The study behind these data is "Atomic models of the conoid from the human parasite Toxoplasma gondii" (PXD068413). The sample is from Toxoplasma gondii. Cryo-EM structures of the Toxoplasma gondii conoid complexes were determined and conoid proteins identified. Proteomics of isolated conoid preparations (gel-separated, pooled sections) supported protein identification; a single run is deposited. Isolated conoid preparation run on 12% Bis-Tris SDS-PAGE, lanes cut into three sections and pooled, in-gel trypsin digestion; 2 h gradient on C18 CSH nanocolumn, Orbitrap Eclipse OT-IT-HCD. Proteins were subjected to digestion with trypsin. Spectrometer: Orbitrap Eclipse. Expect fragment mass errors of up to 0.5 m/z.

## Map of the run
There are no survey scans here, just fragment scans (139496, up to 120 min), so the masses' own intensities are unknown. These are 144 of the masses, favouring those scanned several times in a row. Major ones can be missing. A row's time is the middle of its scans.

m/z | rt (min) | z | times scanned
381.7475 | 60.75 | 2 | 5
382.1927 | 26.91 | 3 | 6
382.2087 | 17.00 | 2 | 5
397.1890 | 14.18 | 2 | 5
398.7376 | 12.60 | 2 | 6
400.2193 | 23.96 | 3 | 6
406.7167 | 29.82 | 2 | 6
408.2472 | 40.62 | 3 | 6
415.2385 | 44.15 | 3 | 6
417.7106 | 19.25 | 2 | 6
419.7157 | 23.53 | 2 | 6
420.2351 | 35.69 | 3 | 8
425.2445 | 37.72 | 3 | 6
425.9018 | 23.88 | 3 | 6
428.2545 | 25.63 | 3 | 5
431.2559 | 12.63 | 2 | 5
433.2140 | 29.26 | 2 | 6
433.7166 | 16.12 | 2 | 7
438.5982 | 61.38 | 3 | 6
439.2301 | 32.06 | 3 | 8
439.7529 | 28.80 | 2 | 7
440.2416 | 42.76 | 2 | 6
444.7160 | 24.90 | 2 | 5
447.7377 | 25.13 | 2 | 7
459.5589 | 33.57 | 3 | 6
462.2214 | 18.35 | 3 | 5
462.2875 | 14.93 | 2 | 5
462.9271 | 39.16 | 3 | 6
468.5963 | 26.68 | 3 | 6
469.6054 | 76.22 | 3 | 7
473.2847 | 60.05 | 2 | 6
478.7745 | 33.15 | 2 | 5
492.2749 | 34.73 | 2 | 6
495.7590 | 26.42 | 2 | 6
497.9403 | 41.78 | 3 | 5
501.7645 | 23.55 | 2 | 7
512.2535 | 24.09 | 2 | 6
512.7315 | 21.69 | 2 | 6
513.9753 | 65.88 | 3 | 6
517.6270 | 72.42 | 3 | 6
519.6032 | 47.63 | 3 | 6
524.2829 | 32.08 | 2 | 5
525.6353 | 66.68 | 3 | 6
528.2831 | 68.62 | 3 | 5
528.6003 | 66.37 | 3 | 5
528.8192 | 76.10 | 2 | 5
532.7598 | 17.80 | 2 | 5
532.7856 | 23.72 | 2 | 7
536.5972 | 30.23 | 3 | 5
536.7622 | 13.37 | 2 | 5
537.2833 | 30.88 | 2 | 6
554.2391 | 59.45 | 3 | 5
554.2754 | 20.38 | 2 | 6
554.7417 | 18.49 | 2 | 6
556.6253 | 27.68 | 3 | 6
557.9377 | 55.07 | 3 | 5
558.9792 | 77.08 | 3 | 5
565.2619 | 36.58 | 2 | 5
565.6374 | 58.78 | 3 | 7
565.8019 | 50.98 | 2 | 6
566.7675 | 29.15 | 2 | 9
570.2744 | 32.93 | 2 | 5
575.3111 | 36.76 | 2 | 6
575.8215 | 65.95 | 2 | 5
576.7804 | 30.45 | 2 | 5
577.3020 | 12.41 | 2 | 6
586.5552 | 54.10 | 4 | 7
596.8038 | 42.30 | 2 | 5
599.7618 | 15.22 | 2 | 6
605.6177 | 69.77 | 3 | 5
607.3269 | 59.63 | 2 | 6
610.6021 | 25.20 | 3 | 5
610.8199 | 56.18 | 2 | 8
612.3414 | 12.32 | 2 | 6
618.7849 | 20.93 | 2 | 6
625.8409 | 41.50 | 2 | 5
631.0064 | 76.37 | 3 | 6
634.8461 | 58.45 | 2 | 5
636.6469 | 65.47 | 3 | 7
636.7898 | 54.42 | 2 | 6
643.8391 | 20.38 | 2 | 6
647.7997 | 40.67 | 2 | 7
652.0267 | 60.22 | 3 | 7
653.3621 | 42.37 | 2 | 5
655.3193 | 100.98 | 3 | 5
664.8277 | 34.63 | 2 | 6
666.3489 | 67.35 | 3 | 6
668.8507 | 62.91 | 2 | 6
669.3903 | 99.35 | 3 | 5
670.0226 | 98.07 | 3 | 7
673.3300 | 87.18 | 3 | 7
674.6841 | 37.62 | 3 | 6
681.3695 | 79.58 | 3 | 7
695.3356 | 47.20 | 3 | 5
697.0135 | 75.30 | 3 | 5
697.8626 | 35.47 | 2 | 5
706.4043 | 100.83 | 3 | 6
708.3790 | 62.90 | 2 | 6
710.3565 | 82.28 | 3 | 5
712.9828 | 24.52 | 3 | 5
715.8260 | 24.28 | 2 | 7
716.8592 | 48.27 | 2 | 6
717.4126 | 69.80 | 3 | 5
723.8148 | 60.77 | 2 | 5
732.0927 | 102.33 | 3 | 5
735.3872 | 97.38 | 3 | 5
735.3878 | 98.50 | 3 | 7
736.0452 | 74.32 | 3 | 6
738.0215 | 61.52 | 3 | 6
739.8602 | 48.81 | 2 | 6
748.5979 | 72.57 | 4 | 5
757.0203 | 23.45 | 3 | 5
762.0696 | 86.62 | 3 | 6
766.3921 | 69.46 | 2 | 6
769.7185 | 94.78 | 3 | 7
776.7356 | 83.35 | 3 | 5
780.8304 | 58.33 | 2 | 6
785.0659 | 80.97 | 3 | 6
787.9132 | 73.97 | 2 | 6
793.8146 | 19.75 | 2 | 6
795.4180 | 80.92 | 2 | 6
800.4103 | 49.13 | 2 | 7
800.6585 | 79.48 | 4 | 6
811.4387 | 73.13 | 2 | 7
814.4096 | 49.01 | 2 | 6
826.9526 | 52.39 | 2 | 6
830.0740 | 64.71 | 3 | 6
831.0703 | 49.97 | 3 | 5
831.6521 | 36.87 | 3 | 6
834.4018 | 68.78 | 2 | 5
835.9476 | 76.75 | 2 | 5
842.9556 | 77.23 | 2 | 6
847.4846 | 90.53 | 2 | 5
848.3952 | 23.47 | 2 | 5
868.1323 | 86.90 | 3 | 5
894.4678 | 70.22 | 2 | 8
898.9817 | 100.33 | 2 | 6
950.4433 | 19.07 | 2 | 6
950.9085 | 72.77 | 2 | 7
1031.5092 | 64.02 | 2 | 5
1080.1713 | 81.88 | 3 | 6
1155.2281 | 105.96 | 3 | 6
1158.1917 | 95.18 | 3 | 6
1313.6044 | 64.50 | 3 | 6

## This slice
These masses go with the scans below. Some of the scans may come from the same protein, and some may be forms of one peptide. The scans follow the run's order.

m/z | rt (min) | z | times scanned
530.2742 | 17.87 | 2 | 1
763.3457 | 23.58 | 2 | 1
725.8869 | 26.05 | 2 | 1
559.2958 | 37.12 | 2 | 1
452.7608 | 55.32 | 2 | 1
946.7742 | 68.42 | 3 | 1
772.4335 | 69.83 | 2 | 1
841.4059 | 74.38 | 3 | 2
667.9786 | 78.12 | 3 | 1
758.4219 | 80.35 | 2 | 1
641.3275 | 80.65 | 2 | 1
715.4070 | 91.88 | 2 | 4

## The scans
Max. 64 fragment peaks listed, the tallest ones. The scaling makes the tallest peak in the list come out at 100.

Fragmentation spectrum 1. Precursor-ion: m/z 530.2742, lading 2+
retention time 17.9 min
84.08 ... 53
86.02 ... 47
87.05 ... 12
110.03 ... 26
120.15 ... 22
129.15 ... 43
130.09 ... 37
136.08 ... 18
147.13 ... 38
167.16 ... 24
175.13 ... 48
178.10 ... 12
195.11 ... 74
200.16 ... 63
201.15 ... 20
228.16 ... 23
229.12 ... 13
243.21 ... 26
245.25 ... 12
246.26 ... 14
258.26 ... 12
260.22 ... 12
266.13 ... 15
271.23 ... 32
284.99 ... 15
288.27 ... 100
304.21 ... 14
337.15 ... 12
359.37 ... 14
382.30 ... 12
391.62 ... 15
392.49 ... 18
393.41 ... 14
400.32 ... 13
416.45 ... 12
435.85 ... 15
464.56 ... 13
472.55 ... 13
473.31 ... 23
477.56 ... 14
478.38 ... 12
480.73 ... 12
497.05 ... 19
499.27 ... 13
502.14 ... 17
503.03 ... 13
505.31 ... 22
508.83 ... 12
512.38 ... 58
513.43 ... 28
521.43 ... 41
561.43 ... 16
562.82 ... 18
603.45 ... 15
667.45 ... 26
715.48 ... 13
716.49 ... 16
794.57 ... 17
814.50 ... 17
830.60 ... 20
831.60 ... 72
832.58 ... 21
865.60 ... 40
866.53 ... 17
Fragment assignments: y1 +K (147.13), y2 +V (246.26), y7 (794.57), y8 +A (865.60), b2 +GH (195.11), b3 +A (266.13), b4 +A (337.15), b7 +C[Carbamidomethyl]VA (667.45), b8 +F (814.50), y1-18 (129.15), y2-18 (228.16), a2 (167.16), precursor-18^2 (521.43), immonium H (110.03), immonium F (120.15), y8 iso1 (866.53)
Proposed peptides:
  GHAAC[Carbamidomethyl]VAFVK, near certain, 99%

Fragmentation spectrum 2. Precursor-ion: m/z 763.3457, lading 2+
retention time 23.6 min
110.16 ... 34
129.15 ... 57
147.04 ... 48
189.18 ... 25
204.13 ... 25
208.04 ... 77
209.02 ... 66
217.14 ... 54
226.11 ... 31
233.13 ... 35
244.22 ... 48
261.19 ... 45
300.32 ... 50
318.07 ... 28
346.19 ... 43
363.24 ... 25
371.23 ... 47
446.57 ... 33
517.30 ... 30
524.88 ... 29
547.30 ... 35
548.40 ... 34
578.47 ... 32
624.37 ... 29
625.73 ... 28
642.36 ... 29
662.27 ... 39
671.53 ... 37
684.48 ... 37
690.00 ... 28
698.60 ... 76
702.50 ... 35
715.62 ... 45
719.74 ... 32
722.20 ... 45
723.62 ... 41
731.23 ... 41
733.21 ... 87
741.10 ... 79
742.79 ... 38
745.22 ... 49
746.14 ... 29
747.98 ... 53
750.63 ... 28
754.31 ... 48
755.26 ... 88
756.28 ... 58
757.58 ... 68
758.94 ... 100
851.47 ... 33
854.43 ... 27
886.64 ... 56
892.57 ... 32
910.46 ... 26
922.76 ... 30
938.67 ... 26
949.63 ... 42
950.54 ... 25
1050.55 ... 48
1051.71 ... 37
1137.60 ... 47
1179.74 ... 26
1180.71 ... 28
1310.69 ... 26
Fragment assignments: y1 +K (147.04), y3 +DT (363.24), y5 +AL (547.30), y6 +D (662.27), y7 +A (733.21), y9 +SE (949.63), y10 +T (1050.55), y11 +S (1137.60), b2 +SE (217.14), b3 +T (318.07), y1-18 (129.15), b4-18 (371.23), a2 (189.18), precursor-18^2 (754.31), y9 iso1 (950.54), y10 iso1 (1051.71)
Proposed peptides:
  SETASTSEADALDTK, near certain, 99%

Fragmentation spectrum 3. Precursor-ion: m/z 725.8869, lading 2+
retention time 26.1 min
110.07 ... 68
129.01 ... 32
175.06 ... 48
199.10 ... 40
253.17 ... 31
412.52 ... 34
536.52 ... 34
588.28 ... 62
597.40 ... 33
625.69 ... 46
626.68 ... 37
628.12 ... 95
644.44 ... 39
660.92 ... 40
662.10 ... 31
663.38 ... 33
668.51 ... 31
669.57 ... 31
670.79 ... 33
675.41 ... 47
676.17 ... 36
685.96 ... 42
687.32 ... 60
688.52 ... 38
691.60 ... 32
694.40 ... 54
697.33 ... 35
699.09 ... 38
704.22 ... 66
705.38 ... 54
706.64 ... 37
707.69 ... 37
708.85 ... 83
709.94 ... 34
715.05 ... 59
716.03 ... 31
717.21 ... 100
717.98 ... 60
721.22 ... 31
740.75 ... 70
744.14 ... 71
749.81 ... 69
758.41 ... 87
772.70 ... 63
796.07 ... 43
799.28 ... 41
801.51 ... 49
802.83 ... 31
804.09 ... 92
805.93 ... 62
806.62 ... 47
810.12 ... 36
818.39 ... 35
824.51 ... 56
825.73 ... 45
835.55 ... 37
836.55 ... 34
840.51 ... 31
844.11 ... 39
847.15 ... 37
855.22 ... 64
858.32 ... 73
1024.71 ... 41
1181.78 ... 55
Fragment assignments: y1 +R (175.06), y5 (588.28), y6 +V (687.32), y7 +H (824.51), y9 +SL (1024.71), y12^2 +PVE (675.41), b2 +TP (199.10), precursor-18^2 (717.21), immonium H (110.07)
Proposed peptides:
  TPVESLHVSQTPR, near certain, 99%

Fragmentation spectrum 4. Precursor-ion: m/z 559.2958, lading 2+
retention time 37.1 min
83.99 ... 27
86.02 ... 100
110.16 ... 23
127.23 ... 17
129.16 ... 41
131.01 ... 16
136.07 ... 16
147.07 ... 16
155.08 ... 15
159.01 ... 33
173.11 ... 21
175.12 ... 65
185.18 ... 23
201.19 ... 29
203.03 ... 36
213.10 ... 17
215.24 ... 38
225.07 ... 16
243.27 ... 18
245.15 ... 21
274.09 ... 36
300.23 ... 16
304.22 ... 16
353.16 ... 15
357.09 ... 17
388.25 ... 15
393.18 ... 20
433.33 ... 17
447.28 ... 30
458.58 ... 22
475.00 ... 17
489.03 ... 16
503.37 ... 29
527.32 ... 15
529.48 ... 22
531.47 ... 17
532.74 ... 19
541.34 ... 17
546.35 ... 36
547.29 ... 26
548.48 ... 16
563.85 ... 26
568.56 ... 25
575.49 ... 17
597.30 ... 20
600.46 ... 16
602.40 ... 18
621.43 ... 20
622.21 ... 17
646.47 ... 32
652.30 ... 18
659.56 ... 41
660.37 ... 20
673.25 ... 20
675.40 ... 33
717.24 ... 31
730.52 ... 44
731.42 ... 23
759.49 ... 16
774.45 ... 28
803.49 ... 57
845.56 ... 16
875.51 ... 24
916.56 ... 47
Fragment assignments: y1 +R (175.12), y4 +NLT (503.37), y5 +V (602.40), y6 +D (717.24), y7 +G (774.45), y8 +T (875.51), b2 +EL (243.27), b2-18 (225.07), b6-18 (597.30), a2 (215.24), immonium L/I (86.02)
Proposed peptides:
  ELTGDVNLTR, very likely, 90%
  EAVSAAALETR, long shot, 10%
Another sequence also explains some of the peaks.

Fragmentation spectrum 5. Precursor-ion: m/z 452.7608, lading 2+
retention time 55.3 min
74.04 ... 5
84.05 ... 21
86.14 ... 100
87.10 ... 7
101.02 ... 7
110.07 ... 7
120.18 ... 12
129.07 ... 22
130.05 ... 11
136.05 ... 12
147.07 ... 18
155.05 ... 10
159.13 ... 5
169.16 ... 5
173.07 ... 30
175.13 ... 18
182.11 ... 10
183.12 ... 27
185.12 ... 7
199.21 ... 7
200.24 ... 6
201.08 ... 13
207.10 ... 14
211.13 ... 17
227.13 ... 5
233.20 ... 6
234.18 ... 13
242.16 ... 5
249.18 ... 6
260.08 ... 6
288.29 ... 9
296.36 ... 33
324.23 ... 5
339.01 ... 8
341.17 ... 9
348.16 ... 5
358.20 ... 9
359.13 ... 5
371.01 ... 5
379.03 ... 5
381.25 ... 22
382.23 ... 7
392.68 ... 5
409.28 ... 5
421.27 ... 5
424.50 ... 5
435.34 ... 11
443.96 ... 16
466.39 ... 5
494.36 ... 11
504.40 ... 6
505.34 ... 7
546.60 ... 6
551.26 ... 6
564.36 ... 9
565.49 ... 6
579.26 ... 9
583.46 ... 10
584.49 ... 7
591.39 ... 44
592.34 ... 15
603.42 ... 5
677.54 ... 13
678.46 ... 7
Fragment assignments: y1 +K (147.07), y2 +S (234.18), y3 +F (381.25), y4 +L (494.36), y5 +P (591.39), y5^2 (296.36), b2 +EA (201.08), y1-18 (129.07), b2-18 (183.12), a2 (173.07), precursor-18^2 (443.96), immonium L/I (86.14), immonium F (120.18), y3 iso1 (382.23), y5 iso1 (592.34)
Proposed peptides:
  EALPLFSK, very likely, 95%

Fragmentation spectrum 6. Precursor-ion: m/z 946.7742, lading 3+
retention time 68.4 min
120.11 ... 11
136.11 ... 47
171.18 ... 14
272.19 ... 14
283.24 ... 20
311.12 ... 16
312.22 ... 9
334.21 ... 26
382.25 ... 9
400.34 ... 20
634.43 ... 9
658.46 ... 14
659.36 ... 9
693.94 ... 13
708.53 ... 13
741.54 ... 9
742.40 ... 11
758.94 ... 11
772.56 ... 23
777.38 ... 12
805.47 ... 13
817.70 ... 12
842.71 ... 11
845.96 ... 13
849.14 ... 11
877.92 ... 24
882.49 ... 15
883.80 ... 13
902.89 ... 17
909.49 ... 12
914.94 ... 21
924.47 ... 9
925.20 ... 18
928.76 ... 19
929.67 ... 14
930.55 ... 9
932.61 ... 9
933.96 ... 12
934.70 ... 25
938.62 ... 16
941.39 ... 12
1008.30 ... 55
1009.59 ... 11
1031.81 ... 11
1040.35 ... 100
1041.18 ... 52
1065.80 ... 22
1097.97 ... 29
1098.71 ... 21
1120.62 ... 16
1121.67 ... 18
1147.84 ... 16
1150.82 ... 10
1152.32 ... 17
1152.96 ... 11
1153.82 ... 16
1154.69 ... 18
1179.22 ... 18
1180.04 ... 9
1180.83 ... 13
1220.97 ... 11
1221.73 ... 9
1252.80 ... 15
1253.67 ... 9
Fragment assignments: y3 +PQR (400.34), y6 +PM[Oxidation]K (772.56), y7 +H (909.49), y10 +GPG (1120.62), y13^2 +YYY (805.47), y14^2 +S (849.14), y16^2 +IG (933.96), y18^2 +PD (1040.35), y18^3 (693.94), y19^2 +D (1097.97), y20^2 +Y (1179.22), y21^2 +F (1252.80), b2 +VA (171.18), b3 +Y (334.21), y3-18 (382.25), y5-17 (658.46), immonium F (120.11), immonium Y (136.11)
Proposed peptides:
  VAYFYDPDIGSYYYGPGHPM[Oxidation]KPQR as its M+1 isotope, near certain, 99%

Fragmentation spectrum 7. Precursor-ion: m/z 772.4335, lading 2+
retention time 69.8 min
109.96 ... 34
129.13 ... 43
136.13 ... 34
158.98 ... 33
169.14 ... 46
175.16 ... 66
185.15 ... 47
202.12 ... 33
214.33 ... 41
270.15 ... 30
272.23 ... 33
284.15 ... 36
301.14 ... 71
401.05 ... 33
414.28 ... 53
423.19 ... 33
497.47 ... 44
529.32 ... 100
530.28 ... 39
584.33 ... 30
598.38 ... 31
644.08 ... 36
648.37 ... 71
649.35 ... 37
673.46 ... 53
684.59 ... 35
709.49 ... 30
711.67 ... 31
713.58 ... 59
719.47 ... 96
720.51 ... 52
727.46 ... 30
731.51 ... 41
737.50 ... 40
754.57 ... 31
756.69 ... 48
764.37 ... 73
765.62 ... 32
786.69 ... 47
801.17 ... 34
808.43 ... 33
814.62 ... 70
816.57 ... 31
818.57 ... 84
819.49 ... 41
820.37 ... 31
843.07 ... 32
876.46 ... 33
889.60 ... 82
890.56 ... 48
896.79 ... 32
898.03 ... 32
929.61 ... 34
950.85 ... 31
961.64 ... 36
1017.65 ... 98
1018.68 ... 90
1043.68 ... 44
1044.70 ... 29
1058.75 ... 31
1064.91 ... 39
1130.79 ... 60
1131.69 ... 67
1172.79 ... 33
Fragment assignments: y1 +R (175.16), y6 (648.37), y7 +A (719.47), y8 +V (818.57), y9 +A (889.60), y10 +Q (1017.65), y11 +I (1130.79), b2 +NS (202.12), b3 +V (301.14), b4 +L (414.28), b2-17 (185.15), b3-17 (284.15), immonium Y (136.13), y6 iso1 (649.35), y7 iso1 (720.51), y8 iso1 (819.49), y9 iso1 (890.56)
Proposed peptides:
  NSVLIQAVAPYAAAR, near certain, 99%

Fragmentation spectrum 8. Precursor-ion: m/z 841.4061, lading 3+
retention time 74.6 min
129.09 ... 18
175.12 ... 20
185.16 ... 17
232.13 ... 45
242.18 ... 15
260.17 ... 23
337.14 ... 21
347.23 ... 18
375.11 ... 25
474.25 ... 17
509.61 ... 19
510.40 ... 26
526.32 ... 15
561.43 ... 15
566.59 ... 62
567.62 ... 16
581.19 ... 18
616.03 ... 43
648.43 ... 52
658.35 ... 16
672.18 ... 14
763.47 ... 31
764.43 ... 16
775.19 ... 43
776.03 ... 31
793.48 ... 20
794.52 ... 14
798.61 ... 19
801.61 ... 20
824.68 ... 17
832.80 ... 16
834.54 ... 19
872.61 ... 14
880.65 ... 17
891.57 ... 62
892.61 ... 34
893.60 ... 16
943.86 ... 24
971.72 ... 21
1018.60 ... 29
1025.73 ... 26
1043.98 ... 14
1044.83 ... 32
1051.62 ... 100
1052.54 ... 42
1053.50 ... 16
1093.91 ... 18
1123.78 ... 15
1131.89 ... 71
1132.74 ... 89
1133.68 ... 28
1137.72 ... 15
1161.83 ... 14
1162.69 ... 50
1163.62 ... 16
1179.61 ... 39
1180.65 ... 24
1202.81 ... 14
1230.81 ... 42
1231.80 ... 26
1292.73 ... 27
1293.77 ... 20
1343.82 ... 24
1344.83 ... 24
Fragment assignments: y1 +R (175.12), y5 (561.43), y6 +S (648.43), y7 +D (763.47), y8 +A (834.54), y9 +G (891.57), y10 +C[Carbamidomethyl] (1051.62), y10^2 (526.32), y11 +Q (1179.61), y12 +L (1292.73), y18^2 (943.86), b2 +C[Carbamidomethyl]V (260.17), b3 +D (375.11), b6 +VYR (793.48), b9 +PGA (1018.60), b10^2 +I (566.59), b11 +V (1230.81), b11^2 (616.03), b12 +L (1343.82), b16^2 (880.65), b2-18 (242.18), a2 (232.13), y3 or a3 (347.23), b4 or b8^2 (474.25), y7 iso1 (764.43), y9 iso1 (892.61), y10 iso1 (1052.54), y11 iso1 (1180.65), b11 iso1 (1231.80), y12 iso1 (1293.77), b12 iso1 (1344.83)
Proposed peptides:
  C[Carbamidomethyl]VDVYRPGAIVLQC[Carbamidomethyl]GADSLTGDR, near certain, 99%

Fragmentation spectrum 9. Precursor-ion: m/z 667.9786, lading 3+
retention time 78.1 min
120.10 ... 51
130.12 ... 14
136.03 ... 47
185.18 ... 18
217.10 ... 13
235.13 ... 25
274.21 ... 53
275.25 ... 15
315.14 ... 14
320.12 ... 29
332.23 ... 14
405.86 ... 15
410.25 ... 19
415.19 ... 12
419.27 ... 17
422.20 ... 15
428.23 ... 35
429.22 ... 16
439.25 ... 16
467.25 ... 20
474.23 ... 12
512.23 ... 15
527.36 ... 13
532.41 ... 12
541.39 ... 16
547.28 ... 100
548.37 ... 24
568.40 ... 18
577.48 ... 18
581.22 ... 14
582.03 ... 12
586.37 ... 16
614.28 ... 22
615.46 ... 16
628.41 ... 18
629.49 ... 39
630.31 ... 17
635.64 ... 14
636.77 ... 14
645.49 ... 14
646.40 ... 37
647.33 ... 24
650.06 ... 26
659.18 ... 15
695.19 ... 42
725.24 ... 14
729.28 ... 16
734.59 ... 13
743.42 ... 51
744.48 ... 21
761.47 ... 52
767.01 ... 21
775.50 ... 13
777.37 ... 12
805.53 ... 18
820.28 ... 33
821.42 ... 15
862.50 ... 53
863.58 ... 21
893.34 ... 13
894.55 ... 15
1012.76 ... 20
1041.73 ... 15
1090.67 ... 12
Fragment assignments: y3 +QGK (332.23), y4 +S (419.27), y6 +GA (547.28), y6^2 (274.21), y7 +V (646.40), y8 +D (761.47), y9 +T (862.50), y15^2 (695.19), b3 +FGD (320.12), b4 +F (467.25), b5 +F (614.28), y1-17 (130.12), y7-18 (628.41), y8-18 (743.42), b10-18^2 (512.23), a4 (439.25), immonium F (120.10), y6 iso1 (548.37), y8-18 iso1 (744.48), y9 iso1 (863.58)
Proposed peptides:
  FGDFFPGTGDVTDVGASQGK, near certain, 99%

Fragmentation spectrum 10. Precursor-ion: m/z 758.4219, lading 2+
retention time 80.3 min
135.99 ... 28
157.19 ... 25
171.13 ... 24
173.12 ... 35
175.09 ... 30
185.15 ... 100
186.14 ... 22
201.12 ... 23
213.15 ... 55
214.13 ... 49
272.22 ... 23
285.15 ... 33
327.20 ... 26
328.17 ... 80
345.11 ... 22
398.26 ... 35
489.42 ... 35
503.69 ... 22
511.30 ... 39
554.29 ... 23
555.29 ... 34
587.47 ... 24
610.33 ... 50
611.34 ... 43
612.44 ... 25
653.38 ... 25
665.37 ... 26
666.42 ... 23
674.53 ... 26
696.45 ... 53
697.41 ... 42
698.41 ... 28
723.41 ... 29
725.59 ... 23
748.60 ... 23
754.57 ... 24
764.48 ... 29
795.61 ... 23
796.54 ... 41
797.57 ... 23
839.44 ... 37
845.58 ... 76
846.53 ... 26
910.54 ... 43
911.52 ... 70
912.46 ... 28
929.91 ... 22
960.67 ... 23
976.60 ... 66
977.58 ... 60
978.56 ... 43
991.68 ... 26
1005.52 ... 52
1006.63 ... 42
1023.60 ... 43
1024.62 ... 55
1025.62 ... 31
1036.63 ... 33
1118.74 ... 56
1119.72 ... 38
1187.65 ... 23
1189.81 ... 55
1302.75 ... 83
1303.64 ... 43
Fragment assignments: y1 +R (175.09), y2 +P (272.22), y6 (748.60), y7 +P (845.58), y8 +C[Carbamidomethyl] (1005.52), y9 +L (1118.74), y10 +A (1189.81), y11 +I (1302.75), b4 (327.20), b5 +A (398.26), b6 +L (511.30), y1-18 (157.19), b7-18 (653.38), immonium Y (135.99), y7 iso1 (846.53), y8 iso1 (1006.63), y9 iso1 (1119.72), y11 iso1 (1303.64)
Proposed peptides:
  AAAIALC[Carbamidomethyl]PSLLYPR, near certain, 99%

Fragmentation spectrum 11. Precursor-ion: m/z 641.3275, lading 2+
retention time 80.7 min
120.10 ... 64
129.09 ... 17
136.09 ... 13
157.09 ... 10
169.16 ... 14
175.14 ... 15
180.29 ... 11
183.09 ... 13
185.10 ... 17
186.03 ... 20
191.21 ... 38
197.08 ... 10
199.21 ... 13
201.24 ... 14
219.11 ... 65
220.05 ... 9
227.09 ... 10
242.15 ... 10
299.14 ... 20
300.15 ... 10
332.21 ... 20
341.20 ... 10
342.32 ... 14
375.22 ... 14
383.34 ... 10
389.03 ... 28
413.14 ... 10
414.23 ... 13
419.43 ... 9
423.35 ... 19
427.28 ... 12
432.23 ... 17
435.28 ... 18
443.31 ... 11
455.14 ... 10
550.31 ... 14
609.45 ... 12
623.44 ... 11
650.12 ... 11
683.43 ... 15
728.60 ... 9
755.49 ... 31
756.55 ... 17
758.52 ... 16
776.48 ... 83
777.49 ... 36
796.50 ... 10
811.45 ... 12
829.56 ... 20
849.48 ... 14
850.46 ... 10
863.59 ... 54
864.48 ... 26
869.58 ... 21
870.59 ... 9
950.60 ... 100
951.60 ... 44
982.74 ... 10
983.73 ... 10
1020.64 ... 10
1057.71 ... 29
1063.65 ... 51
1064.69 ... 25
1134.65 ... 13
Fragment assignments: y1 +R (175.14), y3 +FL (435.28), y4 +D (550.31), y6 +PE (776.48), y6^2 (389.03), y7 +S (863.59), y8 +S (950.60), y9 +L (1063.65), y10 +A (1134.65), b2 +FA (219.11), b3 +L (332.21), b4 +S (419.43), y1-18 (157.09), b2-18 (201.24), b8-18 (829.56), a2 (191.21), y6 iso1 (777.49), y7 iso1 (864.48), y8 iso1 (951.60), y9 iso1 (1064.69)
Proposed peptides:
  FALSSPEDFLR, near certain, 99%

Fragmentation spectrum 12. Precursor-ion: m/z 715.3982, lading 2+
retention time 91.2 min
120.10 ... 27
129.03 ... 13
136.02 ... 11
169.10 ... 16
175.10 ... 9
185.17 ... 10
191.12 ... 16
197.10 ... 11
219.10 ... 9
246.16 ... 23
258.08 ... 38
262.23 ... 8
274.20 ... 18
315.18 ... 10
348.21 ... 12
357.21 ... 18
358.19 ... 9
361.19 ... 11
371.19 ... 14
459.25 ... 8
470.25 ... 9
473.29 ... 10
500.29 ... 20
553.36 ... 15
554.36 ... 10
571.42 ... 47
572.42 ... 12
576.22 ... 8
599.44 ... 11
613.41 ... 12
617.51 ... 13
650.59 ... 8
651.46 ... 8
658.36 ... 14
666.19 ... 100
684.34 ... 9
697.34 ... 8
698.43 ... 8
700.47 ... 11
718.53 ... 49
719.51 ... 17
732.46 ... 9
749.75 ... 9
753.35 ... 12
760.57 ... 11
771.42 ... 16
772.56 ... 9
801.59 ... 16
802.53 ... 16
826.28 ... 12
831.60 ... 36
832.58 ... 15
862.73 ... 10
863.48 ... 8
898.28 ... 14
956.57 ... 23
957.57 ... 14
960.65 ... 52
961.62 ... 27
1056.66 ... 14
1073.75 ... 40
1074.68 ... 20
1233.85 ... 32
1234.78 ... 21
Fragment assignments: y1 +R (175.10), y2 +S (262.23), y3 +V (361.19), y5 +PL (571.42), y6 +F (718.53), y7 +L (831.60), y8 +E (960.65), y9 +I (1073.75), y10 +C[Carbamidomethyl] (1233.85), y10^2 (617.51), y11^2 +P (666.19), b2 +VP (197.10), b3 +C[Carbamidomethyl] (357.21), b4 +I (470.25), b5 +E (599.44), b8 +LFP (956.57), y6-18 (700.47), y9-17 (1056.66), immonium F (120.10), y5 iso1 (572.42), y6 iso1 (719.51), y7 iso1 (832.58), b8 iso1 (957.57), y8 iso1 (961.62), y9 iso1 (1074.68), y10 iso1 (1234.78)
Proposed peptides:
  VPC[Carbamidomethyl]IELFPLVSR, near certain, 99%

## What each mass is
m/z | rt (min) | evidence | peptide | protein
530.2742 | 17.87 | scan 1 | GHAAC[Carbamidomethyl]VAFVK | HDAC3
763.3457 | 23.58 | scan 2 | SETASTSEADALDTK | XRN 5'-3' exonuclease N-terminus protein (A0A125YXQ5)
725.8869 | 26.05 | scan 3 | TPVESLHVSQTPR | XRN 5'-3' exonuclease N-terminus protein (A0A125YXQ5)
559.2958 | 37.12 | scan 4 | ELTGDVNLTR | -
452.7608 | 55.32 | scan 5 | EALPLFSK | XRN 5'-3' exonuclease N-terminus protein (A0A125YXQ5)
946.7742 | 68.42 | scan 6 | VAYFYDPDIGSYYYGPGHPM[Oxidation]KPQR as its M+1 isotope | HDAC3
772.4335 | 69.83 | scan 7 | NSVLIQAVAPYAAAR | XRN 5'-3' exonuclease N-terminus protein (A0A125YXQ5)
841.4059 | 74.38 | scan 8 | C[Carbamidomethyl]VDVYRPGAIVLQC[Carbamidomethyl]GADSLTGDR | HDAC3
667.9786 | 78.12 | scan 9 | FGDFFPGTGDVTDVGASQGK | HDAC3
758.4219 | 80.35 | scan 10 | AAAIALC[Carbamidomethyl]PSLLYPR | XRN 5'-3' exonuclease N-terminus protein (A0A125YXQ5)
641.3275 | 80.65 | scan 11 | FALSSPEDFLR | XRN 5'-3' exonuclease N-terminus protein (A0A125YXQ5)
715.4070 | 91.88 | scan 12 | VPC[Carbamidomethyl]IELFPLVSR | XRN 5'-3' exonuclease N-terminus protein (A0A125YXQ5)

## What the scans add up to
- Scans 1, 6, 8 and 9: 4 peptides of Histone deacetylase (HDAC3, A0A125YPH4). These scans cover residues 10-33, 202-221, 249-271 and 281-290 of its 451 residues.
- Scans 2, 3, 5, 7, 10, 11 and 12: 7 peptides of XRN 5'-3' exonuclease N-terminus protein (TGME49_242830, A0A125YXQ5). These scans cover residues 303-331, 619-626, 837-851, 997-1007, 1590-1601 and 1854-1866 of its 2042 residues.